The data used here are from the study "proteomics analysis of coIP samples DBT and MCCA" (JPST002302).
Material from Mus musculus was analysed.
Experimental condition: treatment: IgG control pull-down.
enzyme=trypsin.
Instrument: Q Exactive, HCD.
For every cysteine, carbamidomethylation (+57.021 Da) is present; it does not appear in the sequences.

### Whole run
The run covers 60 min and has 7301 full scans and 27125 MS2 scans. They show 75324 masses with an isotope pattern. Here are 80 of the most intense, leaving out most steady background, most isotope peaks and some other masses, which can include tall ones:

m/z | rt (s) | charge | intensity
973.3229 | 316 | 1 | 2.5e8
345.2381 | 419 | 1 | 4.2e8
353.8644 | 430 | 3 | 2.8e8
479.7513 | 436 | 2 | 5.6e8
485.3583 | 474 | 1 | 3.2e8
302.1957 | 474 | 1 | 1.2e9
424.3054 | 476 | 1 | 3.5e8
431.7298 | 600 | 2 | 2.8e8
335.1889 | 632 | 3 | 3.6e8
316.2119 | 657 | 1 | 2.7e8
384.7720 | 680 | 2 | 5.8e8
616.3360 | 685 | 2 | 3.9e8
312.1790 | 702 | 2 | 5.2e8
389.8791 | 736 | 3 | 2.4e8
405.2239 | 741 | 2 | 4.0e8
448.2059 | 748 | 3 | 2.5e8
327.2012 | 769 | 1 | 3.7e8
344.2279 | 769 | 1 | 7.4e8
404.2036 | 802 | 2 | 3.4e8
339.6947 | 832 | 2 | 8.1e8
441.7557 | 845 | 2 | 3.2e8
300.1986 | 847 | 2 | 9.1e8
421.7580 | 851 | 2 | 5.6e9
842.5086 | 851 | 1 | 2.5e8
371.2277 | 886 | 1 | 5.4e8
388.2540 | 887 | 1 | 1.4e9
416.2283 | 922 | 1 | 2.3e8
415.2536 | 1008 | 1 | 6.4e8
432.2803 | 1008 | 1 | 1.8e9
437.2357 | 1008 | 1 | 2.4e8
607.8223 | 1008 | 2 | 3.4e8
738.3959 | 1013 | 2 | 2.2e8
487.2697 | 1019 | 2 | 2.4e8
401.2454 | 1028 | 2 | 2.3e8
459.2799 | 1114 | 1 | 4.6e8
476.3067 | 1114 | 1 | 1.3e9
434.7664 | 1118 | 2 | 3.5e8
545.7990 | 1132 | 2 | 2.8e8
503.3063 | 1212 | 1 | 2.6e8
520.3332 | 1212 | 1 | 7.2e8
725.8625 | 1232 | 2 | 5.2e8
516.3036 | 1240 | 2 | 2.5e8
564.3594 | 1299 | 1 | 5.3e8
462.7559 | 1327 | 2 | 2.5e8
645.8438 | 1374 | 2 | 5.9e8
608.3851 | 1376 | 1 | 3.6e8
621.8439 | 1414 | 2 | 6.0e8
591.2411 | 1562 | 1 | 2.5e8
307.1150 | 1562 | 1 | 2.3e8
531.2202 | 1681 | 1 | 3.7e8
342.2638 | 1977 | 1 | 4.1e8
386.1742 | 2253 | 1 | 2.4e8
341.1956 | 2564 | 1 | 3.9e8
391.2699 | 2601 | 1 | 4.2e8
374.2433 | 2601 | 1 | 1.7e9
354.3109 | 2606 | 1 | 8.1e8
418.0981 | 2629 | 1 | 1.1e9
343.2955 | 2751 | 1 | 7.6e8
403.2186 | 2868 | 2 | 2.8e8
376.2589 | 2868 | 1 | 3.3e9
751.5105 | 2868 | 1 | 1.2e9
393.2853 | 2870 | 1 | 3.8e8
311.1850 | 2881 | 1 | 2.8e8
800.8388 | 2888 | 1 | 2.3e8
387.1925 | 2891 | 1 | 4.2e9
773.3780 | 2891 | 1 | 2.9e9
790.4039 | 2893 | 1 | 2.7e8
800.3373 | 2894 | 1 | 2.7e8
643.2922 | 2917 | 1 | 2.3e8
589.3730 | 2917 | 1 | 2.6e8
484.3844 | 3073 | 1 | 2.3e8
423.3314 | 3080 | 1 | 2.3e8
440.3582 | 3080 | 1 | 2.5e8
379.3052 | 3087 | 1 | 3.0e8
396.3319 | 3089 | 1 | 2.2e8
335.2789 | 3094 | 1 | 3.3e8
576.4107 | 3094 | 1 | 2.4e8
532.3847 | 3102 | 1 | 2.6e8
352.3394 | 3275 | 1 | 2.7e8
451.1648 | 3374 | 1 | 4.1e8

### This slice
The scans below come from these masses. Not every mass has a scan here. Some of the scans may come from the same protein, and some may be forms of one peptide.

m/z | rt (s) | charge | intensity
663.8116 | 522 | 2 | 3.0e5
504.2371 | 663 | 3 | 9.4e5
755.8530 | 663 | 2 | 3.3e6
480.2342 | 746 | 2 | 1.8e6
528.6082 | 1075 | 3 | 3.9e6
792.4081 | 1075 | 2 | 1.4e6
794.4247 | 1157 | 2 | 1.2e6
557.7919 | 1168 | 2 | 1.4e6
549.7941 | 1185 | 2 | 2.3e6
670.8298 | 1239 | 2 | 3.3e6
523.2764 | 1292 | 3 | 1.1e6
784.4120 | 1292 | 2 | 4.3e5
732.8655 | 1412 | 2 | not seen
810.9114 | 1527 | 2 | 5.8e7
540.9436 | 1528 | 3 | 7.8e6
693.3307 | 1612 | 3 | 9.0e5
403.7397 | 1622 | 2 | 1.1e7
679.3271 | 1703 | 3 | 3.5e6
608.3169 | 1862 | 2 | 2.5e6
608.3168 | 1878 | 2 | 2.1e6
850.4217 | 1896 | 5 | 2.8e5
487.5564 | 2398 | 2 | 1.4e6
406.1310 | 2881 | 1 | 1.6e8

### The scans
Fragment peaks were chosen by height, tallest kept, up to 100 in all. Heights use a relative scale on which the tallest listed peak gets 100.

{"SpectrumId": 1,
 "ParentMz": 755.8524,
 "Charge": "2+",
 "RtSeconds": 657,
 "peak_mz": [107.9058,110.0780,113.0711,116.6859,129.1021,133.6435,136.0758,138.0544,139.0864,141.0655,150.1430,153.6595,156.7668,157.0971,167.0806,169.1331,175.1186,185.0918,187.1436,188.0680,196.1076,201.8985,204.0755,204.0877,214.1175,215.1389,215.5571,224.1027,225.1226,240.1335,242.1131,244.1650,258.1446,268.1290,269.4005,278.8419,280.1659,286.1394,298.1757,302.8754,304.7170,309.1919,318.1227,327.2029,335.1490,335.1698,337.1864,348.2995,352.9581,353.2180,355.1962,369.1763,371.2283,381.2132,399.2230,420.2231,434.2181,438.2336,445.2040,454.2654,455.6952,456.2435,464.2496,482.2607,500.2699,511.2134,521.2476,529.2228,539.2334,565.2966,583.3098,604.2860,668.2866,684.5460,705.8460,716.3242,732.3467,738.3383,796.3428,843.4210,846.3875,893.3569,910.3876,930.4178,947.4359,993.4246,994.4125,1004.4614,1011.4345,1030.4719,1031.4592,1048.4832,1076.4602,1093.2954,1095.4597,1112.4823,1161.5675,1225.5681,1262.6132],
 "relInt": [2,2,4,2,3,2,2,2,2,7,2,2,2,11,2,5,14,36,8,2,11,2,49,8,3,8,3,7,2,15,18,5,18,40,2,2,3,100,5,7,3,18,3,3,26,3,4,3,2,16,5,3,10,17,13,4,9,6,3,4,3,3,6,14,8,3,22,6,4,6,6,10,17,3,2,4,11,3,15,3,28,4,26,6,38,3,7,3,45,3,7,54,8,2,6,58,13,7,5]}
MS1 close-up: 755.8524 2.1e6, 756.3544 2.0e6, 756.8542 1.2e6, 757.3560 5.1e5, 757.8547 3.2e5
Peak assignments: b3 at 286.1394, y9 at 1112.4823, y9-64 at 1048.4832, y8 at 1011.4345, b3-18 at 268.1290, y8-64 at 947.4359, b2 at 185.0918, y7-64 at 846.3875, y7 at 910.3876, y2 at 335.1490, y4 at 521.2476, a3 at 258.1446, b4-18 at 381.2132, y5 at 668.2866, y6 at 796.3428, b5-18 at 482.2607, y1 at 175.1186, y10-64 at 1161.5675, b4 at 399.2230, a2 at 157.0971, y6-64 at 732.3467, y10-18^2 at 604.2860, a4 at 371.2283, y3 at 434.2181, internal TL at 215.1389, b5 at 500.2699, internal TL-28 at 187.1436, y10 at 1225.5681, y8-17 at 994.4125, b6-18 at 583.3098, y9-17 at 1095.4597, y11-64 at 1262.6132, y7-17 at 893.3569, y7^2 at 455.6952, y8-18 at 993.4246, b8 at 843.4210, y2-17 at 318.1227, internal TTNQ at 445.2040, b2-18 at 167.0806
Best candidate: (+26)-TGTLTTNQM(ox)SVCR [85%]
From: Sarcoplasmic/endoplasmic reticulum calcium ATPase 2 (Atp2a2, O55143) (or a close relative)

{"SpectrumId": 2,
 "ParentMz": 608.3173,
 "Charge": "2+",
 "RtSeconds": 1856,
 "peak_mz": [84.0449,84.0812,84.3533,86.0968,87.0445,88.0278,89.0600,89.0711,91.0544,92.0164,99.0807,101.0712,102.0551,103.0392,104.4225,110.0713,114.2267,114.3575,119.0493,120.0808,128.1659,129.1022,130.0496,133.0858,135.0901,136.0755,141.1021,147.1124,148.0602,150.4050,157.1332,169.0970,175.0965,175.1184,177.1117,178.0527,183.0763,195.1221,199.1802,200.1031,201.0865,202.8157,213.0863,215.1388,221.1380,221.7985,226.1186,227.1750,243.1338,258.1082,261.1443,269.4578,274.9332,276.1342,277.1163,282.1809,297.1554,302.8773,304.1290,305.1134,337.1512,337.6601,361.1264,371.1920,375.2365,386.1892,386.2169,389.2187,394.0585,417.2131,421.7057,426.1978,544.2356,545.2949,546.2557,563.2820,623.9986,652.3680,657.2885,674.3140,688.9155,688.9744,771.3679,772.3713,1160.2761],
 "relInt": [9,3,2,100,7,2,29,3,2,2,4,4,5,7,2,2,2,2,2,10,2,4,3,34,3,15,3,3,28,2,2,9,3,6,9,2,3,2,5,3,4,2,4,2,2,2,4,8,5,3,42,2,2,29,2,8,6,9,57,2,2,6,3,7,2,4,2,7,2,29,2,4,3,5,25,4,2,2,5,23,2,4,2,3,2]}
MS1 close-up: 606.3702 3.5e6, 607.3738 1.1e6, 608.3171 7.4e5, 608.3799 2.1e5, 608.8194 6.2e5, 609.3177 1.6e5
Peak assignments: immonium L/I at 86.0968, b2 at 304.1290, y2 at 261.1443, b3 at 417.2131, a2 at 276.1342, y1 at 148.0602, b4 at 546.2557, b5 at 674.3140, immonium Y at 136.0755, internal PA at 169.0970, immonium E-18 at 84.0449, internal PAI at 282.1809, internal IL at 227.1750, a3 at 389.2187, internal LEQ at 371.1920, internal QPA at 297.1554, y2-18 at 243.1338, internal IL-28 at 199.1802, immonium E at 102.0551, b5-17 at 657.2885, immonium Q at 101.0712, internal QP at 226.1186, internal EQPA at 426.1978, y1-18 at 130.0496, internal EQ at 258.1082, internal PA-28 at 141.1021, y6-18 at 652.3680, b6 at 771.3679
Best candidate: (+26)-NYLEQPAILE [85%]
From: a variant or close relative of Sarcoplasmic/endoplasmic reticulum calcium ATPase 2 (Atp2a2, O55143)

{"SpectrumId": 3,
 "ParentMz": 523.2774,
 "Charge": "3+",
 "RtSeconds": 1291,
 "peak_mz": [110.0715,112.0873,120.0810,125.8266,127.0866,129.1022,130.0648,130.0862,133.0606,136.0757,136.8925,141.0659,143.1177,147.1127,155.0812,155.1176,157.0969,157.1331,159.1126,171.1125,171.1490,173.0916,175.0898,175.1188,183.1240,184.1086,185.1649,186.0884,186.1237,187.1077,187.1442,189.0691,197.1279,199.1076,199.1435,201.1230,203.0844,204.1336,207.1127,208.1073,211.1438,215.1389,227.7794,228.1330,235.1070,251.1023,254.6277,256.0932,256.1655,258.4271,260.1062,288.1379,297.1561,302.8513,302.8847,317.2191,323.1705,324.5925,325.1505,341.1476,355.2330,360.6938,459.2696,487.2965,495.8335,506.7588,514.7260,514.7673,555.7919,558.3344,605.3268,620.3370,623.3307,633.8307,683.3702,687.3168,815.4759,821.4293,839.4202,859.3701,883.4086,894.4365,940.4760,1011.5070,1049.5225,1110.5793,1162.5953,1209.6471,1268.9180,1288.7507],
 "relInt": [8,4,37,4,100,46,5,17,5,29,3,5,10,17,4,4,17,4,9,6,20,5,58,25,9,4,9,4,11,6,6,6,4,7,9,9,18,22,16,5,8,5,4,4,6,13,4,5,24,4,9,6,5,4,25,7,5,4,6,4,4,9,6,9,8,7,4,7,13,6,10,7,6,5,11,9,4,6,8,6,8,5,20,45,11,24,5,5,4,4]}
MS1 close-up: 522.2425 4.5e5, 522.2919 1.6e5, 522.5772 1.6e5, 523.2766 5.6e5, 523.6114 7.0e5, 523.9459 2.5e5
Peak assignments: a2 at 175.0898, y1-18 at 129.1022, y10 at 1011.5070, internal GVV at 256.1655, y11 at 1110.5793, y2 at 204.1336, y9 at 940.4760, b2 at 203.0844, y1-17 at 130.0862, y1 at 147.1127, y11^2 at 555.7919, y14^2 at 683.3702, y2-18 at 186.1237, y12^2 at 605.3268, y3^2 at 159.1126, b3 at 260.1062, y8 at 839.4202, y3 at 317.2191, internal MGV at 288.1379, y2-17 at 187.1077, y12 at 1209.6471, internal GVVV at 355.2330
Best candidate: AMGVVVATGVNTEIGK + a sodium ion in place of a proton (+21.982 Da) (site open) [90%]
From: Sarcoplasmic/endoplasmic reticulum calcium ATPase 2 (Atp2a2, O55143)

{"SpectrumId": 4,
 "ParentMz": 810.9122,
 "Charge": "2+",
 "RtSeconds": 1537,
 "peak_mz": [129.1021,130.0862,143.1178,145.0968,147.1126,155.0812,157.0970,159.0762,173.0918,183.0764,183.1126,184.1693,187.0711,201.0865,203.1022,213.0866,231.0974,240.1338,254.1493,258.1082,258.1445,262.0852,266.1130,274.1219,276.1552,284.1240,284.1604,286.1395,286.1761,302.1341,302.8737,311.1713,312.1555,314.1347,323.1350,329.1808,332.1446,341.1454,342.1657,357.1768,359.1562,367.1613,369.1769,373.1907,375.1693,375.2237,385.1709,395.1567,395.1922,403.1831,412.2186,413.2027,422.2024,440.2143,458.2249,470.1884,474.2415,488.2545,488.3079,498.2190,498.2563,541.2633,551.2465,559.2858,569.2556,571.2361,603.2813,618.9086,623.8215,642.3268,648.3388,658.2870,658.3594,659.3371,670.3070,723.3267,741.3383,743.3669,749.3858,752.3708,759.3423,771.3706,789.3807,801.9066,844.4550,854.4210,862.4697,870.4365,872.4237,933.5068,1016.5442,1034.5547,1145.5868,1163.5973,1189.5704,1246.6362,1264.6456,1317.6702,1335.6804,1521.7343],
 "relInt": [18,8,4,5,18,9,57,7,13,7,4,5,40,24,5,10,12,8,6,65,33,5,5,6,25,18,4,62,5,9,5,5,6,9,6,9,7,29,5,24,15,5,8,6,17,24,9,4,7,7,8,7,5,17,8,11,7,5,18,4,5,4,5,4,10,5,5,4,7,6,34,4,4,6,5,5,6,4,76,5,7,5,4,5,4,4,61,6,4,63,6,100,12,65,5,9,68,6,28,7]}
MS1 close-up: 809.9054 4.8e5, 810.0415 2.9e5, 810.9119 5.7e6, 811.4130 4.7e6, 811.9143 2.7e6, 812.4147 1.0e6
Peak assignments: y9 at 1034.5547, y6 at 749.3858, y11 at 1264.6456, internal GEA at 258.1082, y10 at 1163.5973, y8 at 933.5068, b3 at 286.1395, y7 at 862.4697, b2 at 157.0970, internal GE at 187.0711, y5 at 648.3388, a3 at 258.1445, y12 at 1335.6804, y2 at 276.1552, b4 at 357.1768, internal EA at 201.0865, y3 at 375.2237, internal EAT-18 at 284.1240, y4 at 488.3079, y1 at 147.1126, a2 at 129.1021, b5-18 at 440.2143, internal LTC at 375.1693, internal GEAT at 359.1562, internal AT at 173.0918, y10-18 at 1145.5868, internal TE at 231.0974, b6-18 at 569.2556, internal TE-18 at 213.0866, internal AT-18 at 155.0812, internal TET-18 at 314.1347, y11-18 at 1246.6362, internal EAT at 302.1341, a4 at 329.1808, b5 at 458.2249, y1-17 at 130.0862, internal EA-18 at 183.0764, y14 at 1521.7343, internal ATET at 403.1831, internal TET at 332.1446, y11-18^2 at 623.8215, internal TCLV at 474.2415, internal GE-28 at 159.0762, y12-18^2 at 659.3371, internal CL at 274.1219, y9-18 at 1016.5442, b8-18 at 741.3383, y12-18 at 1317.6702, internal CLV at 373.1907, internal LTCL at 488.2545, precursor-18^2 at 801.9066, internal TC at 262.0852, b7-18 at 670.3070, internal AT-28 at 145.0968, internal TE-28 at 203.1022, internal TAL at 286.1761, y14-18^2 at 752.3708, b9-18 at 854.4210, y7-18 at 844.4550
Best candidate: VGEATETALTCLVEK [99%]
From: Sarcoplasmic/endoplasmic reticulum calcium ATPase 2 (Atp2a2, O55143) (or a close relative)

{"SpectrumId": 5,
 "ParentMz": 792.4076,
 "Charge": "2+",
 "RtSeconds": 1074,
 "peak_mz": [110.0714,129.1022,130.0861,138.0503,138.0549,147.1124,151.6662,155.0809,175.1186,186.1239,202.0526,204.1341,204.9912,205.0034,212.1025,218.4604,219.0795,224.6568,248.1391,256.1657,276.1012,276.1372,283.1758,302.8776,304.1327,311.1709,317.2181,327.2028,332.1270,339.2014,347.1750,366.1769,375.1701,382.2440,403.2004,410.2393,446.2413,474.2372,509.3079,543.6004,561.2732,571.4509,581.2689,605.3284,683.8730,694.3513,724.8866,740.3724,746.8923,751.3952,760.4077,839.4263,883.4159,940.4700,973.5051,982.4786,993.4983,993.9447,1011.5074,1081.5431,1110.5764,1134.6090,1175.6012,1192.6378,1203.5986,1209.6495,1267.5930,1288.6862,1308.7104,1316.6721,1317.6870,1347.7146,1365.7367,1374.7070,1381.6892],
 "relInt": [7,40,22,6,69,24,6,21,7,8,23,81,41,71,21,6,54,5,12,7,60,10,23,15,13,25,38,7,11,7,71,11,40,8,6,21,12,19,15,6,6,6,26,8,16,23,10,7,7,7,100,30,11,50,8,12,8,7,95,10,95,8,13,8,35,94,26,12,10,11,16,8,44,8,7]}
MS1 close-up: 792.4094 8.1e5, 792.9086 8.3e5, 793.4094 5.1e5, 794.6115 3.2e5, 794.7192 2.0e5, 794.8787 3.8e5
Compared with scan 3, the neutral mass is about 15.99 Da heavier. Recurring here: scan 3's y2, y3, y8, y9, y10, y11, y12 and y12^2. Shifted by that mass: that scan's b2 to 219.0795, b3 to 276.1012.
Peak assignments: precursor-64^2 at 760.4077, y11 at 1110.5764, y10 at 1011.5074, y12 at 1209.6495, y2 at 204.1341, a4 at 347.1750, b3 at 276.1012, b2 at 219.0795, y9 at 940.4700, y14 at 1365.7367, b4 at 375.1701, y1-18 at 129.1022, y3 at 317.2181, b13-64 at 1203.5986, y8 at 839.4263, b13 at 1267.5930, b4-64 at 311.1709, y1 at 147.1124, y1-17 at 130.0861, b2-64 at 155.0809, b5-64 at 410.2393, b3-64 at 212.1025, b5 at 474.2372, b6-64 at 509.3079, internal M(ox)GV at 304.1327, a5 at 446.2413, y13 at 1308.7104, y12^2 at 605.3284, y2-18 at 186.1239, y10-18 at 993.4983, y14-18 at 1347.7146, internal GVV at 256.1657, internal M(ox)GVV at 403.2004
Best candidate: AM(ox)GVVVATGVNTEIGK plus a sodium ion in place of a proton (+21.982 Da), site not determined [90%]
From: Sarcoplasmic/endoplasmic reticulum calcium ATPase 2 (Atp2a2, O55143)

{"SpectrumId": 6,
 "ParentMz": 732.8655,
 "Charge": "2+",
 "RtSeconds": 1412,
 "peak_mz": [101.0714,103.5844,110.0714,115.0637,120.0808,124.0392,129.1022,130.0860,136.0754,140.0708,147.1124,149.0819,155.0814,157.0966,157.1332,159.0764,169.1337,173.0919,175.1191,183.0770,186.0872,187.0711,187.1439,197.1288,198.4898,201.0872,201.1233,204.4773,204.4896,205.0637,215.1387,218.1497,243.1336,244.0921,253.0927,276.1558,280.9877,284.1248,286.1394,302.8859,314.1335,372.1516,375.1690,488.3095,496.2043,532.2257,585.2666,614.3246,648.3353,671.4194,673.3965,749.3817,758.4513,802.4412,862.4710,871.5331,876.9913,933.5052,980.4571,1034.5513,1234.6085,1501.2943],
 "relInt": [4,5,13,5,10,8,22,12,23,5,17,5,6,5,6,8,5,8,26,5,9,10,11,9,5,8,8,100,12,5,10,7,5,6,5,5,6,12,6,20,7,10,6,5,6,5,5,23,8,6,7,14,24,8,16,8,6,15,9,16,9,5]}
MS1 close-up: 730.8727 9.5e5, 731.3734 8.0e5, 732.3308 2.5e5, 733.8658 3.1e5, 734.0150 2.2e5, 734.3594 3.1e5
Compared with scan 4, this peptide measures about 156.09 Da lighter. Shared peaks include scan 4's y1, y2, y4, y5, y6, y7, y8 and y9. Shifted by that mass: scan 4's b4 to 201.0872 (b2 here).
Peak assignments: y1-18 at 129.1022, y1 at 147.1124, y7 at 862.4710, y9 at 1034.5513, y8 at 933.5052, y6 at 749.3817, b3-18 at 284.1248, y1-17 at 130.0860, y5 at 648.3353, b2 at 201.0872, a2 at 173.0919, internal LTC at 375.1690, b2-18 at 183.0770, b5 at 532.2257, y2 at 276.1558, y4 at 488.3095
Best candidate: EATETALTCLVEK [99%]
From: Sarcoplasmic/endoplasmic reticulum calcium ATPase 2 (Atp2a2, O55143) (or a close relative)

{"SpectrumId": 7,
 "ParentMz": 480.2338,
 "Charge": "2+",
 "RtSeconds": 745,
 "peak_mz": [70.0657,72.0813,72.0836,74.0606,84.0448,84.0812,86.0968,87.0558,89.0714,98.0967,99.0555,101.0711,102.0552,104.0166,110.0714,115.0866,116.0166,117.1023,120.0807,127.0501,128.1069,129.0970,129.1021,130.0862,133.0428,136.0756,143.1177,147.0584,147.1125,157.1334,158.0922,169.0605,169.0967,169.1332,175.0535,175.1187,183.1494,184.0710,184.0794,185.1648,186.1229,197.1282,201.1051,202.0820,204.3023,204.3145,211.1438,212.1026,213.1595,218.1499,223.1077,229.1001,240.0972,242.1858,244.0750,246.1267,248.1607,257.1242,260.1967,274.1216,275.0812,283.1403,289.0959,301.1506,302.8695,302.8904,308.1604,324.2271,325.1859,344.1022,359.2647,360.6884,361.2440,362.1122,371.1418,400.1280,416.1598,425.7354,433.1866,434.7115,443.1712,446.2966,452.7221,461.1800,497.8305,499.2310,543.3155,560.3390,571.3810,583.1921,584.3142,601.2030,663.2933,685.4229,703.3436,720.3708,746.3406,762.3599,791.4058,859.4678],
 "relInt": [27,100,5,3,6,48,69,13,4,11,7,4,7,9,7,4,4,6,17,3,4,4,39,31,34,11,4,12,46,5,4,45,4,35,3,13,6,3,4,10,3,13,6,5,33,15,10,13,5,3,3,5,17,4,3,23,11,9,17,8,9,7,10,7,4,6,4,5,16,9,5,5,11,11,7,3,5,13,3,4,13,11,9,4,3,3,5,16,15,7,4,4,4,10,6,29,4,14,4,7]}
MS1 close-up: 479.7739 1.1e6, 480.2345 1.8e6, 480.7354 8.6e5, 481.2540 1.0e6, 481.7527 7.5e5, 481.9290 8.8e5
Peak assignments: immonium V at 72.0813, immonium L/I at 86.0968, immonium K-17 at 84.0812, y1 at 147.1125, b2 at 169.0605, y1-18 at 129.1021, immonium C(cam) at 133.0428, y1-17 at 130.0862, y6 at 720.3708, y2 at 260.1967, b3 at 240.0972, y5 at 560.3390, immonium N at 87.0558, a3 at 212.1026, y4 at 446.2966, internal CNS at 362.1122, internal CNS-18 at 344.1022, b6-18 at 583.1921, internal NSV at 301.1506, internal NSV-18 at 283.1403, y6-17 at 703.3436, y5-17 at 543.3155, y3 at 359.2647, y6^2 at 360.6884, internal CNSV at 461.1800, b6 at 601.2030, y2-18 at 242.1858, y7 at 791.4058, b4 at 400.1280
Best candidate: AN(-nh3)ACNSVIK [75%]
From: Sarcoplasmic/endoplasmic reticulum calcium ATPase 2 (Atp2a2, O55143), if the peptide is right

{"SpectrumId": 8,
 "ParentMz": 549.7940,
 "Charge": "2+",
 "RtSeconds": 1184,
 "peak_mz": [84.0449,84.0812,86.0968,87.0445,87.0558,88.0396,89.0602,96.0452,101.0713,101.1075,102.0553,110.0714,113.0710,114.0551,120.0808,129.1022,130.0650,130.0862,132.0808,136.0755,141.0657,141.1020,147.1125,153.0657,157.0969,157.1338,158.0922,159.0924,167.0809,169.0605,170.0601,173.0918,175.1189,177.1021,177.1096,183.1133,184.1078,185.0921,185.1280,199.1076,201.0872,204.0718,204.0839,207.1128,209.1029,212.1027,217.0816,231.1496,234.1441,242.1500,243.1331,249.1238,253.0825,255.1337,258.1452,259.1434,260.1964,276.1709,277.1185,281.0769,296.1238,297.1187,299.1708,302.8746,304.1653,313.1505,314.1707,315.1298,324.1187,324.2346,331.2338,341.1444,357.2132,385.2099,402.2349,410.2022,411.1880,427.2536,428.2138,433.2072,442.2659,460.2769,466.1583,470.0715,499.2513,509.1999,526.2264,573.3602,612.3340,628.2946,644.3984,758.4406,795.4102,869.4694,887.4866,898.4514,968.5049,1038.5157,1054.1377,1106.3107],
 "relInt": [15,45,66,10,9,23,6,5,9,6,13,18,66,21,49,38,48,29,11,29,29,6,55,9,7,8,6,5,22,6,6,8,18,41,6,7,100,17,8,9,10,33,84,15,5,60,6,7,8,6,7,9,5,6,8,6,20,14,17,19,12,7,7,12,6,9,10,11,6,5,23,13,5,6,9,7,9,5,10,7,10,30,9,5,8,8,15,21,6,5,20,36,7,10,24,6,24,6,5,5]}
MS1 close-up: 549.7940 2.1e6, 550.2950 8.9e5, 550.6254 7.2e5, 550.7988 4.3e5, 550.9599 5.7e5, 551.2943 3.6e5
Peak assignments: a2 at 184.1078, a1 at 113.0710, immonium L/I at 86.0968, b2 at 212.1027, y1 at 147.1125, immonium K-17 at 84.0812, y1-18 at 129.1022, y7 at 758.4406, y4 at 460.2769, y1-17 at 130.0862, b1 at 141.0657, y8 at 887.4866, y3 at 331.2338, y5 at 573.3602, y2 at 260.1964, y6 at 644.3984, b5 at 526.2264, immonium E-18 at 84.0449, b3 at 341.1444, immonium E at 102.0553, internal AEN at 315.1298, internal ENAI at 428.2138, internal AIE at 314.1707, y8-18 at 869.4694, y4-18 at 442.2659, a3 at 313.1505, immonium N at 87.0558, b5-17 at 509.1999, internal AEN-18 at 297.1187, internal NAI at 299.1708, immonium K at 101.1075, b3-17 at 324.1187, internal AIEA at 385.2099, internal IEAL at 427.2536
Best candidate: (+26)-NAENAIEALK [85%]
From: Sarcoplasmic/endoplasmic reticulum calcium ATPase 2 (Atp2a2, O55143) (or a close relative)

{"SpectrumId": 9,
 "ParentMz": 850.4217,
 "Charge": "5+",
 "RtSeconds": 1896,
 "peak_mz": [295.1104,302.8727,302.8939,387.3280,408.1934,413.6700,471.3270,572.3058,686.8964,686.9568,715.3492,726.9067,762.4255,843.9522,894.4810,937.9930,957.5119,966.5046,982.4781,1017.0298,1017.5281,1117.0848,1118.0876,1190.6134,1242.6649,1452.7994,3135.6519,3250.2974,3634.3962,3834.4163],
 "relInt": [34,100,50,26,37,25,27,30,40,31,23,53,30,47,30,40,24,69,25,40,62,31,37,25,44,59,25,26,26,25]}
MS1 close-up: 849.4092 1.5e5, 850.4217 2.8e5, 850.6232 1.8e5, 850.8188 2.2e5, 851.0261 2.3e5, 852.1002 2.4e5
Peak assignments: y18^2 at 966.5046, y19^2 iso1 at 1017.5281, y13 at 1452.7994, y13^2 at 726.9067, y15^2 at 843.9522, y11 at 1242.6649, y19^2 at 1017.0298, y17^2 at 937.9930, b3 at 408.1934, b2 at 295.1104, y21^2 at 1117.0848, y16^2 at 894.4810, b5-64 at 572.3058, y14^2 at 762.4255, y4 at 471.3270, y22^2 at 1190.6134
Best candidate: M(ox)FILDKVEGDTCSLNEFSITGSTYAPIGEVQKDDKPVK [90%]
From: Sarcoplasmic/endoplasmic reticulum calcium ATPase 2 (Atp2a2, O55143)

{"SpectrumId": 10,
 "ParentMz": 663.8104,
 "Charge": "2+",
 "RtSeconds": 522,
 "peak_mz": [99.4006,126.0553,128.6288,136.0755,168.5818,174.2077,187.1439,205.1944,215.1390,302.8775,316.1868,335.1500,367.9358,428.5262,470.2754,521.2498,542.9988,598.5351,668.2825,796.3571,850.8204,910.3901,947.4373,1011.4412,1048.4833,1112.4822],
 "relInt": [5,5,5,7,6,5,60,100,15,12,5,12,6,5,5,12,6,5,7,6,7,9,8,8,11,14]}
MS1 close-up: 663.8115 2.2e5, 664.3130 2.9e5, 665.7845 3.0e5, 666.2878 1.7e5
Compared with scan 1, this peptide measures about 184.08 Da lighter. The peaks in common include that scan's y2, y4, y5, y7, y8 and y9. Shifted by that mass: scan 1's b4 to 215.1390 (b2 here), b5 to 316.1868 (b3 here).
Peak assignments: a2 at 187.1439, b2 at 215.1390, y9 at 1112.4822, y2 at 335.1500, y4 at 521.2498, y9-64 at 1048.4833, y7 at 910.3901, y8-64 at 947.4373, y8 at 1011.4412, y5 at 668.2825, b3 at 316.1868
Best candidate: TLTTNQM(ox)SVCR [99%]
From: Sarcoplasmic/endoplasmic reticulum calcium ATPase 2 (Atp2a2, O55143) (or a close relative)

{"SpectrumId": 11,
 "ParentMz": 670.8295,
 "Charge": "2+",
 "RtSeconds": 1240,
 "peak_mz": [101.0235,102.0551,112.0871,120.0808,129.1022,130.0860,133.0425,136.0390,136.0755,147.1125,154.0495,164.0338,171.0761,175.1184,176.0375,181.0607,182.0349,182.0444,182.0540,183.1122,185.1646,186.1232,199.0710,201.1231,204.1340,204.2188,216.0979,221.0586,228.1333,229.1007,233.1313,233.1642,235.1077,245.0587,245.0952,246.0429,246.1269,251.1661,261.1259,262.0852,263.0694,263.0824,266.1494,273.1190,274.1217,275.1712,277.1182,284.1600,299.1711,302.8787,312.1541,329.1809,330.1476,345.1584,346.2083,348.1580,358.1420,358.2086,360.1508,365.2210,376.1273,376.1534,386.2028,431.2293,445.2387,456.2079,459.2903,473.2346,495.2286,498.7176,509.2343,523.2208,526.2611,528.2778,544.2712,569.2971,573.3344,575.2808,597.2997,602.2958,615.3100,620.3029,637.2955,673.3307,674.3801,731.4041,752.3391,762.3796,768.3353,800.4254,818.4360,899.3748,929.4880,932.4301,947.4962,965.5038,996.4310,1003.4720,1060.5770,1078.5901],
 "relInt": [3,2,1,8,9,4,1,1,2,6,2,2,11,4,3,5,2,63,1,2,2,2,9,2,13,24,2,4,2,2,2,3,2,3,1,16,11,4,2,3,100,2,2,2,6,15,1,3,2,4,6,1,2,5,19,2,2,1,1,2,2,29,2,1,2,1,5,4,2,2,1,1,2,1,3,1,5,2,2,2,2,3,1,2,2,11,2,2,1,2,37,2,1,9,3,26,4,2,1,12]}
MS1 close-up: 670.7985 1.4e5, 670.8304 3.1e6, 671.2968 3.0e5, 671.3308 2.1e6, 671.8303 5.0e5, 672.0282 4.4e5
Peak assignments: b2 at 263.0694, y9 at 818.4360, b3 at 376.1534, y10 at 965.5038, y4 at 346.2083, b2-17 at 246.0429, y3 at 275.1712, y2 at 204.1340, y11 at 1078.5901, y8 at 731.4041, y1-18 at 129.1022, b2-64 at 199.0710, immonium F at 120.0808, b3-64 at 312.1541, y1 at 147.1125, y6 at 573.3344, y5 at 459.2903, y1-17 at 130.0860, b2-18 at 245.0587, y10-18 at 947.4962, a3 at 348.1580, b3-18 at 358.1420, internal GTNI at 386.2028, y7 at 674.3801, internal FS at 235.1077, y9-18 at 800.4254, internal GTN at 273.1190, y2-18 at 186.1232, a4 at 495.2286, internal M(ox)L at 261.1259, internal M(ox)L-28 at 233.1313, internal TN at 216.0979, internal NI at 228.1333, internal NIA at 299.1711, y4-17 at 329.1809, b4 at 523.2208, y11-18 at 1060.5770, internal SGTN at 360.1508
Best candidate: N(deam)M(ox)LFSGTNIAAGK [99%]
From: Sarcoplasmic/endoplasmic reticulum calcium ATPase 2 (Atp2a2, O55143) (or a close relative)

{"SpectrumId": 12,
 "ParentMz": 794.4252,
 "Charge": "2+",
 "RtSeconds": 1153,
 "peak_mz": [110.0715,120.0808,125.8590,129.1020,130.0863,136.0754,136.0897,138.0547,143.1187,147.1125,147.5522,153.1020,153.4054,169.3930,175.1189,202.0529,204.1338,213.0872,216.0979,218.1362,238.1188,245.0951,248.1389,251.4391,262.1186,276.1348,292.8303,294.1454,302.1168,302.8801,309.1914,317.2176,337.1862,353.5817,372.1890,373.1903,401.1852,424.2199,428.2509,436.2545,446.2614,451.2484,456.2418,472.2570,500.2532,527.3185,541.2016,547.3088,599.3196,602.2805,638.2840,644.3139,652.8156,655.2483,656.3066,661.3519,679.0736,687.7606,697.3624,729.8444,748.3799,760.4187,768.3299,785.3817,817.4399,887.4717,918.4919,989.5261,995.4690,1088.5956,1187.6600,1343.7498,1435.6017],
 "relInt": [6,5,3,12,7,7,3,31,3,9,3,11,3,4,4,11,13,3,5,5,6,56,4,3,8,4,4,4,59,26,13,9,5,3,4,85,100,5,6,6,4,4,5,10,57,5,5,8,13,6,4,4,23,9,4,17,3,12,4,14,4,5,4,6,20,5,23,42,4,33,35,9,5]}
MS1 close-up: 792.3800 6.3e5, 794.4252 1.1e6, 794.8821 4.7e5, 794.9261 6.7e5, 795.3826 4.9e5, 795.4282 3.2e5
Relative to scan 5, this peptide measures about 4.04 Da heavier. Recurring here: scan 5's y1, y2 and y3.
Peak assignments: b4 at 401.1852, a4 at 373.1903, b3 at 302.1168, b5 at 500.2532, b2 at 245.0951, y10 at 989.5261, y12 at 1187.6600, y11 at 1088.5956, y9 at 918.4919, y8 at 817.4399, y6 at 661.3519, b6 at 599.3196, y2 at 204.1338, y1-18 at 129.1020, a5 at 472.2570, y3 at 317.2176, y1 at 147.1125, y14 at 1343.7498, y5 at 547.3088, y1-17 at 130.0863, y4-18 at 428.2509, b5-64 at 436.2545, b3-64 at 238.1188, y7 at 760.4187, internal NT at 216.0979, b4-64 at 337.1862, y4 at 446.2614, internal TGVN at 372.1890
Best candidate: (+26)-AM(ox)GVVVATGVNTEIGK [90%]
From: Sarcoplasmic/endoplasmic reticulum calcium ATPase 2 (Atp2a2, O55143)

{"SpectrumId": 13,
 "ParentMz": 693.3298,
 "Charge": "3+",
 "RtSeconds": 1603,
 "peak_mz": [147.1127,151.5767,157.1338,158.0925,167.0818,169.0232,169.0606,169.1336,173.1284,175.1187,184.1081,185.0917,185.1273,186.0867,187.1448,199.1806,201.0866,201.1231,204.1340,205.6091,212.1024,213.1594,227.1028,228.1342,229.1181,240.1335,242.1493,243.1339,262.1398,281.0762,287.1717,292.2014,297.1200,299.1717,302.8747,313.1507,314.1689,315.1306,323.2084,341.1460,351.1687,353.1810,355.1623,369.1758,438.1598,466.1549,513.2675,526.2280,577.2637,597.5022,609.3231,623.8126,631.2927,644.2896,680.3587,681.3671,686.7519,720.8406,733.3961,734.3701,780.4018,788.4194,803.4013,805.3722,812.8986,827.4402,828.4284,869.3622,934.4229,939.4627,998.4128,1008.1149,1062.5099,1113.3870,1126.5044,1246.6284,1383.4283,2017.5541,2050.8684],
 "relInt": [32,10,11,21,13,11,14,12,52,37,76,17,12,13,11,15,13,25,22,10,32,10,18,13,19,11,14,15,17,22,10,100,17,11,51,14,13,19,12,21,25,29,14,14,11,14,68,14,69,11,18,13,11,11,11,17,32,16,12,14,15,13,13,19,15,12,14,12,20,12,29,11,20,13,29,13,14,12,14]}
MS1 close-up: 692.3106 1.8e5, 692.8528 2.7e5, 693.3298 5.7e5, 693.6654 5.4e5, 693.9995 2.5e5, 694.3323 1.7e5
Relative to scan 8, this peptide measures about 979.39 Da heavier. Shared peaks include that scan's b2, b3, b5 and y1.
Peak assignments: a2 at 184.1081, y5 at 577.2637, y5-64 at 513.2675, y1 at 147.1127, b2 at 212.1024, y8 at 998.4128, y9 at 1126.5044, y3 at 351.1687, y2 at 204.1340, b3 at 341.1460, y9-64 at 1062.5099, internal AEN at 315.1306, y7-64 at 805.3722, internal AEN-18 at 297.1200, a3 at 313.1507, b5 at 526.2280, y14-18^2 at 803.4013, y11-64 at 1246.6284, internal AIE at 314.1689, y7 at 869.3622, b4-17 at 438.1598, internal NAI at 299.1717, y3-64 at 287.1717
Best candidate: (+26)-NAENAIEALKEYEPEM(ox)GK [70%]
From: Sarcoplasmic/endoplasmic reticulum calcium ATPase 2 (Atp2a2, O55143) (or a close relative), if the peptide is right

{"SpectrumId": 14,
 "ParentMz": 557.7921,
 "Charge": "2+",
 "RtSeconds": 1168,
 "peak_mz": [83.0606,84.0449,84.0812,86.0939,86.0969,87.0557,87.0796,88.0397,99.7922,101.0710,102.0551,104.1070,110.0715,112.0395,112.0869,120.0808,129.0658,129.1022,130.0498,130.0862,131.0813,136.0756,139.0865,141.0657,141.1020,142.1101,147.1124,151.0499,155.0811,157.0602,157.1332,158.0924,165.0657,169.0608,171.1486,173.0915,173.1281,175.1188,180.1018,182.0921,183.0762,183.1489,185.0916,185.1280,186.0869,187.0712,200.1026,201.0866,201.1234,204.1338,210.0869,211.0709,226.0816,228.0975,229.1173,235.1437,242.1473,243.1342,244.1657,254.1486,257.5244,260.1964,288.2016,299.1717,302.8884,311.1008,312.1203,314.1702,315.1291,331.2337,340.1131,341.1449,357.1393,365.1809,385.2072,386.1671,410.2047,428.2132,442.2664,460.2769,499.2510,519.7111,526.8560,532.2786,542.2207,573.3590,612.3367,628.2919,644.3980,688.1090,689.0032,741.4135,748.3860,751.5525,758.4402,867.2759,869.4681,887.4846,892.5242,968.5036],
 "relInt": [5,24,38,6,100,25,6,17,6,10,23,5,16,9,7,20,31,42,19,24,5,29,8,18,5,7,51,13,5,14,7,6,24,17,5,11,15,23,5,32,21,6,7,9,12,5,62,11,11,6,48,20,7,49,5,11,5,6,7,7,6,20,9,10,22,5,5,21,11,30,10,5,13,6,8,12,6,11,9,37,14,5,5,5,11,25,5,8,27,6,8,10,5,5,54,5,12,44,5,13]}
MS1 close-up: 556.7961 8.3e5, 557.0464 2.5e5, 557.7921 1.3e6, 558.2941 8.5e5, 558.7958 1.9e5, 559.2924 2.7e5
Relative to scan 8, the neutral mass is about 16.00 Da heavier. Recurring here: scan 8's y1, y2, y3, y4, y5, y6, y7 and y8. Shifted by that mass: scan 8's b1 to 157.0602, b2 to 228.0975, b3 to 357.1393, b5 to 542.2207.
Peak assignments: immonium L/I at 86.0969, a2 at 200.1026, y7 at 758.4402, y1 at 147.1124, b2 at 228.0975, b2-18 at 210.0869, y8 at 887.4846, y1-18 at 129.1022, immonium K-17 at 84.0812, y4 at 460.2769, a1 at 129.0658, y3 at 331.2337, y6 at 644.3980, y5 at 573.3590, immonium N at 87.0557, immonium E-18 at 84.0449, y1-17 at 130.0862, immonium E at 102.0551, internal AE-18 at 183.0762, internal AIE at 314.1702, y2 at 260.1964, b2-17 at 211.0709, b1 at 157.0602, b3 at 357.1393, internal AENA at 386.1671, internal NA at 186.0869, y8-18 at 869.4681, internal ENAI at 428.2132, b5 at 542.2207, internal AE at 201.0866, internal AEN at 315.1291, internal AE-28 at 173.0915, y7-17 at 741.4135, internal NAI at 299.1717, b3-17 at 340.1131, y4-18 at 442.2664, internal AI at 185.1280, internal AIEA at 385.2072, internal AI-28 at 157.1332, internal NA-28 at 158.0924, internal IE at 243.1342
Best candidate: (ac)-NAENAIEALK [85%]
From: Sarcoplasmic/endoplasmic reticulum calcium ATPase 2 (Atp2a2, O55143) (or a close relative)

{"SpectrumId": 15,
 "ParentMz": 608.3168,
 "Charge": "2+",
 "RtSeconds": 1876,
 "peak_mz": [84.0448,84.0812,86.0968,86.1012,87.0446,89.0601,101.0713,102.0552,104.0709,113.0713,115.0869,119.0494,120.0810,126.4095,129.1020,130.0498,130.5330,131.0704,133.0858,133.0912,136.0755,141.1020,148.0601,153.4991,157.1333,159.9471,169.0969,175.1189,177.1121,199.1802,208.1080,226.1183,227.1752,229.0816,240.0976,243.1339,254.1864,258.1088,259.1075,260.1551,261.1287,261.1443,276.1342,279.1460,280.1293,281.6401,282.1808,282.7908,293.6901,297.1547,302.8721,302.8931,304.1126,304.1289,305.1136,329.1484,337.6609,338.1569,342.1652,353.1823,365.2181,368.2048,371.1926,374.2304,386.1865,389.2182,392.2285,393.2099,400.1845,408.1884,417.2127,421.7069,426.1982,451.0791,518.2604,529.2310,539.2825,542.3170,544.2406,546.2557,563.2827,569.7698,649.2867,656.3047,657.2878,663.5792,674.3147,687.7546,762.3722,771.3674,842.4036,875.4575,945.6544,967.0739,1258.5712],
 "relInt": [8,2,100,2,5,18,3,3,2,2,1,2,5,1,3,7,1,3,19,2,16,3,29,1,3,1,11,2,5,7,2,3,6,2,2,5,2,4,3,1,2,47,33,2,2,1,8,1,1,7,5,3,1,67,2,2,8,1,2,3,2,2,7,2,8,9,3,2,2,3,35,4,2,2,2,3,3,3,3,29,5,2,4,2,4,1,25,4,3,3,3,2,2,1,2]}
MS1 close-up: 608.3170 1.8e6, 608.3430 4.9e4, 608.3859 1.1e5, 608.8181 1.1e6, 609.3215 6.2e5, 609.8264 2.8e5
Same precursor as scan 2 and at about the same time. Recurring here: scan 2's b2, b3, b4, b5, b6, y1 and y2.
Peak assignments: immonium L/I at 86.0968, b2 at 304.1289, y2 at 261.1443, b3 at 417.2127, a2 at 276.1342, b4 at 546.2557, y1 at 148.0601, b5 at 674.3147, immonium Y at 136.0755, internal PA at 169.0969, a3 at 389.2182, internal PAI at 282.1808, immonium E-18 at 84.0448, y1-18 at 130.0498, internal QPA at 297.1547, internal LEQ at 371.1926, internal IL-28 at 199.1802, internal IL at 227.1752, y2-18 at 243.1339, b5-17 at 657.2878, internal EQ at 258.1088, immonium E at 102.0552, internal LEQ-18 at 353.1823, immonium Q at 101.0713, b7 at 842.4036, b4-17 at 529.2310, internal QP at 226.1183, b6 at 771.3674, internal PA-28 at 141.1020, y5 at 542.3170, internal EQ-18 at 240.0976, internal EQPA at 426.1982, b3-17 at 400.1845, a1 at 113.0713, y3 at 374.2304, b5-18 at 656.3047, a4 at 518.2604
Best candidate: (+26)-NYLEQPAILE [80%]
From: a variant or close relative of Sarcoplasmic/endoplasmic reticulum calcium ATPase 2 (Atp2a2, O55143), if the peptide is right

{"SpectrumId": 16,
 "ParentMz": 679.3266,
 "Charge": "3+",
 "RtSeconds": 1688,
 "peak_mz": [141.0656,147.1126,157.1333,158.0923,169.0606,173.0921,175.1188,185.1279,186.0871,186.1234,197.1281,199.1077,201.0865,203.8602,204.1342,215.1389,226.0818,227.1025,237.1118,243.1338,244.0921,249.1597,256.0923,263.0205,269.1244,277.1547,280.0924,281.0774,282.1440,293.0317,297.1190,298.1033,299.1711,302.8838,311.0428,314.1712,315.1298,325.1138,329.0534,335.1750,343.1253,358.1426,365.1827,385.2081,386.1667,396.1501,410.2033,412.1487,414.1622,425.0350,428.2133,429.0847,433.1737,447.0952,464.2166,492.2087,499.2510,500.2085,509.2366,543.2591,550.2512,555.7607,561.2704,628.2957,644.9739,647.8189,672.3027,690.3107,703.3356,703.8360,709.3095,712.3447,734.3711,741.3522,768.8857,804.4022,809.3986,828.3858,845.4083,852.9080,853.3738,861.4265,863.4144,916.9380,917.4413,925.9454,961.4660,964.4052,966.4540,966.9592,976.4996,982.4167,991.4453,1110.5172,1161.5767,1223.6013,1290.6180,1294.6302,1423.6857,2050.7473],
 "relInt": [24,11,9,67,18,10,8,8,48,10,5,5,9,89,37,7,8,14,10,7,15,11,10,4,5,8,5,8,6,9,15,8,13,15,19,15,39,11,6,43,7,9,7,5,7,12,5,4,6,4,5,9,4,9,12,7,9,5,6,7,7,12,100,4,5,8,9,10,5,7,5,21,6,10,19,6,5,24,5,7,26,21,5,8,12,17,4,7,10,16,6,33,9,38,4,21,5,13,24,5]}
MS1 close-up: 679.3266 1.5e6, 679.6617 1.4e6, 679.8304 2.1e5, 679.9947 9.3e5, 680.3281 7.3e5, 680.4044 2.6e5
Peak assignments: y5 at 561.2704, a2 at 158.0923, b2 at 186.0871, y3 at 335.1750, b3 at 315.1298, y9 at 1110.5172, y2 at 204.1342, y8 at 982.4167, y7 at 853.3738, y12 at 1423.6857, y15^2 at 861.4265, y10 at 1223.6013, y12^2 at 712.3447, y13^2 at 768.8857, b2-17 at 169.0606, y16^2 at 925.9454, internal AIE at 314.1712, b3-18 at 297.1190, internal EN at 244.0921, internal EP at 227.1025, y11 at 1294.6302, internal NAI at 299.1711, y9^2 at 555.7607, y16-17^2 at 917.4413, y4 at 464.2166, y1 at 147.1126, y6 at 690.3107, internal AE-28 at 173.0921, y2-18 at 186.1234, internal AI-28 at 157.1333, y6-18 at 672.3027, internal PEM at 358.1426, internal AE at 201.0865, y11^2 at 647.8189, internal EN-18 at 226.0818, b3-17 at 298.1033, internal AI at 185.1279, internal AENA at 386.1667, y8-18 at 964.4052, y5-18 at 543.2591, y15-17^2 at 852.9080, internal IE at 243.1338, y12-17^2 at 703.8360, internal KEYE at 550.2512, internal IE-28 at 215.1389, y14^2 at 804.4022, y12-18^2 at 703.3356, b5 at 500.2085, internal EP-28 at 199.1077, internal AIEA at 385.2081, internal ENAI at 428.2133, b4-17 at 412.1487, y17^2 at 961.4660
Best candidate: NAENAIEALKEYEPEMGK [99%]
From: Sarcoplasmic/endoplasmic reticulum calcium ATPase 2 (Atp2a2, O55143) (or a close relative)

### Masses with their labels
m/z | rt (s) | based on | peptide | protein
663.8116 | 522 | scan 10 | TLTTNQM(ox)SVCR | Atp2a2 (or a close relative)
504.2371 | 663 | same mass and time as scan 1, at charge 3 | (+26)-TGTLTTNQM(ox)SVCR | Atp2a2 (or a close relative)
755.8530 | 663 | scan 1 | (+26)-TGTLTTNQM(ox)SVCR | Atp2a2 (or a close relative)
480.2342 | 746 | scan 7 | AN(-nh3)ACNSVIK (uncertain) | Atp2a2, if the peptide is right
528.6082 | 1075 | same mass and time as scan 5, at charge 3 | AM(ox)GVVVATGVNTEIGK with a sodium ion in place of a proton (+21.982 Da); the site is not settled | Atp2a2
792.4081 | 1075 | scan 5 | AM(ox)GVVVATGVNTEIGK and a sodium ion in place of a proton (+21.982 Da), position not fixed by the fragments | Atp2a2
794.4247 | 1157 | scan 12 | (+26)-AM(ox)GVVVATGVNTEIGK | Atp2a2
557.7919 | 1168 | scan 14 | (ac)-NAENAIEALK | Atp2a2 (or a close relative)
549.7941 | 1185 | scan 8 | (+26)-NAENAIEALK | Atp2a2 (or a close relative)
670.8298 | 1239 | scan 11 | N(deam)M(ox)LFSGTNIAAGK | Atp2a2 (or a close relative)
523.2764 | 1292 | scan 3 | AMGVVVATGVNTEIGK plus a sodium ion in place of a proton (+21.982 Da), site not determined | Atp2a2
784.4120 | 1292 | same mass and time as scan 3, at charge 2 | AMGVVVATGVNTEIGK with a sodium ion in place of a proton (+21.982 Da) (unlocalised) | Atp2a2
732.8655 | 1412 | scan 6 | EATETALTCLVEK | Atp2a2 (or a close relative)
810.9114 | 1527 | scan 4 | VGEATETALTCLVEK | Atp2a2 (or a close relative)
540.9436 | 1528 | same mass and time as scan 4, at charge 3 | VGEATETALTCLVEK | Atp2a2 (or a close relative)
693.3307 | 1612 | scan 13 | (+26)-NAENAIEALKEYEPEM(ox)GK (uncertain) | Atp2a2 (or a close relative), if the peptide is right
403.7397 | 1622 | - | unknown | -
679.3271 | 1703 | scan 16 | NAENAIEALKEYEPEMGK | Atp2a2 (or a close relative)
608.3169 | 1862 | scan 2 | (+26)-NYLEQPAILE | a variant or close relative of Atp2a2
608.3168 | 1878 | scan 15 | (+26)-NYLEQPAILE (uncertain) | a variant or close relative of Atp2a2, if the peptide is right
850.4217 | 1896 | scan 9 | M(ox)FILDKVEGDTCSLNEFSITGSTYAPIGEVQKDDKPVK | Atp2a2
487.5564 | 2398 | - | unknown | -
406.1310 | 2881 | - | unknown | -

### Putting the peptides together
- Scans 1, 2, 3, 4, 5, 6, 8, 9, 10, 11, 12, 14 and 16: 10 peptides of Sarcoplasmic/endoplasmic reticulum calcium ATPase 2 (Atp2a2, O55143) or of its close relatives. Scans 7, 13 and 15 may belong here too.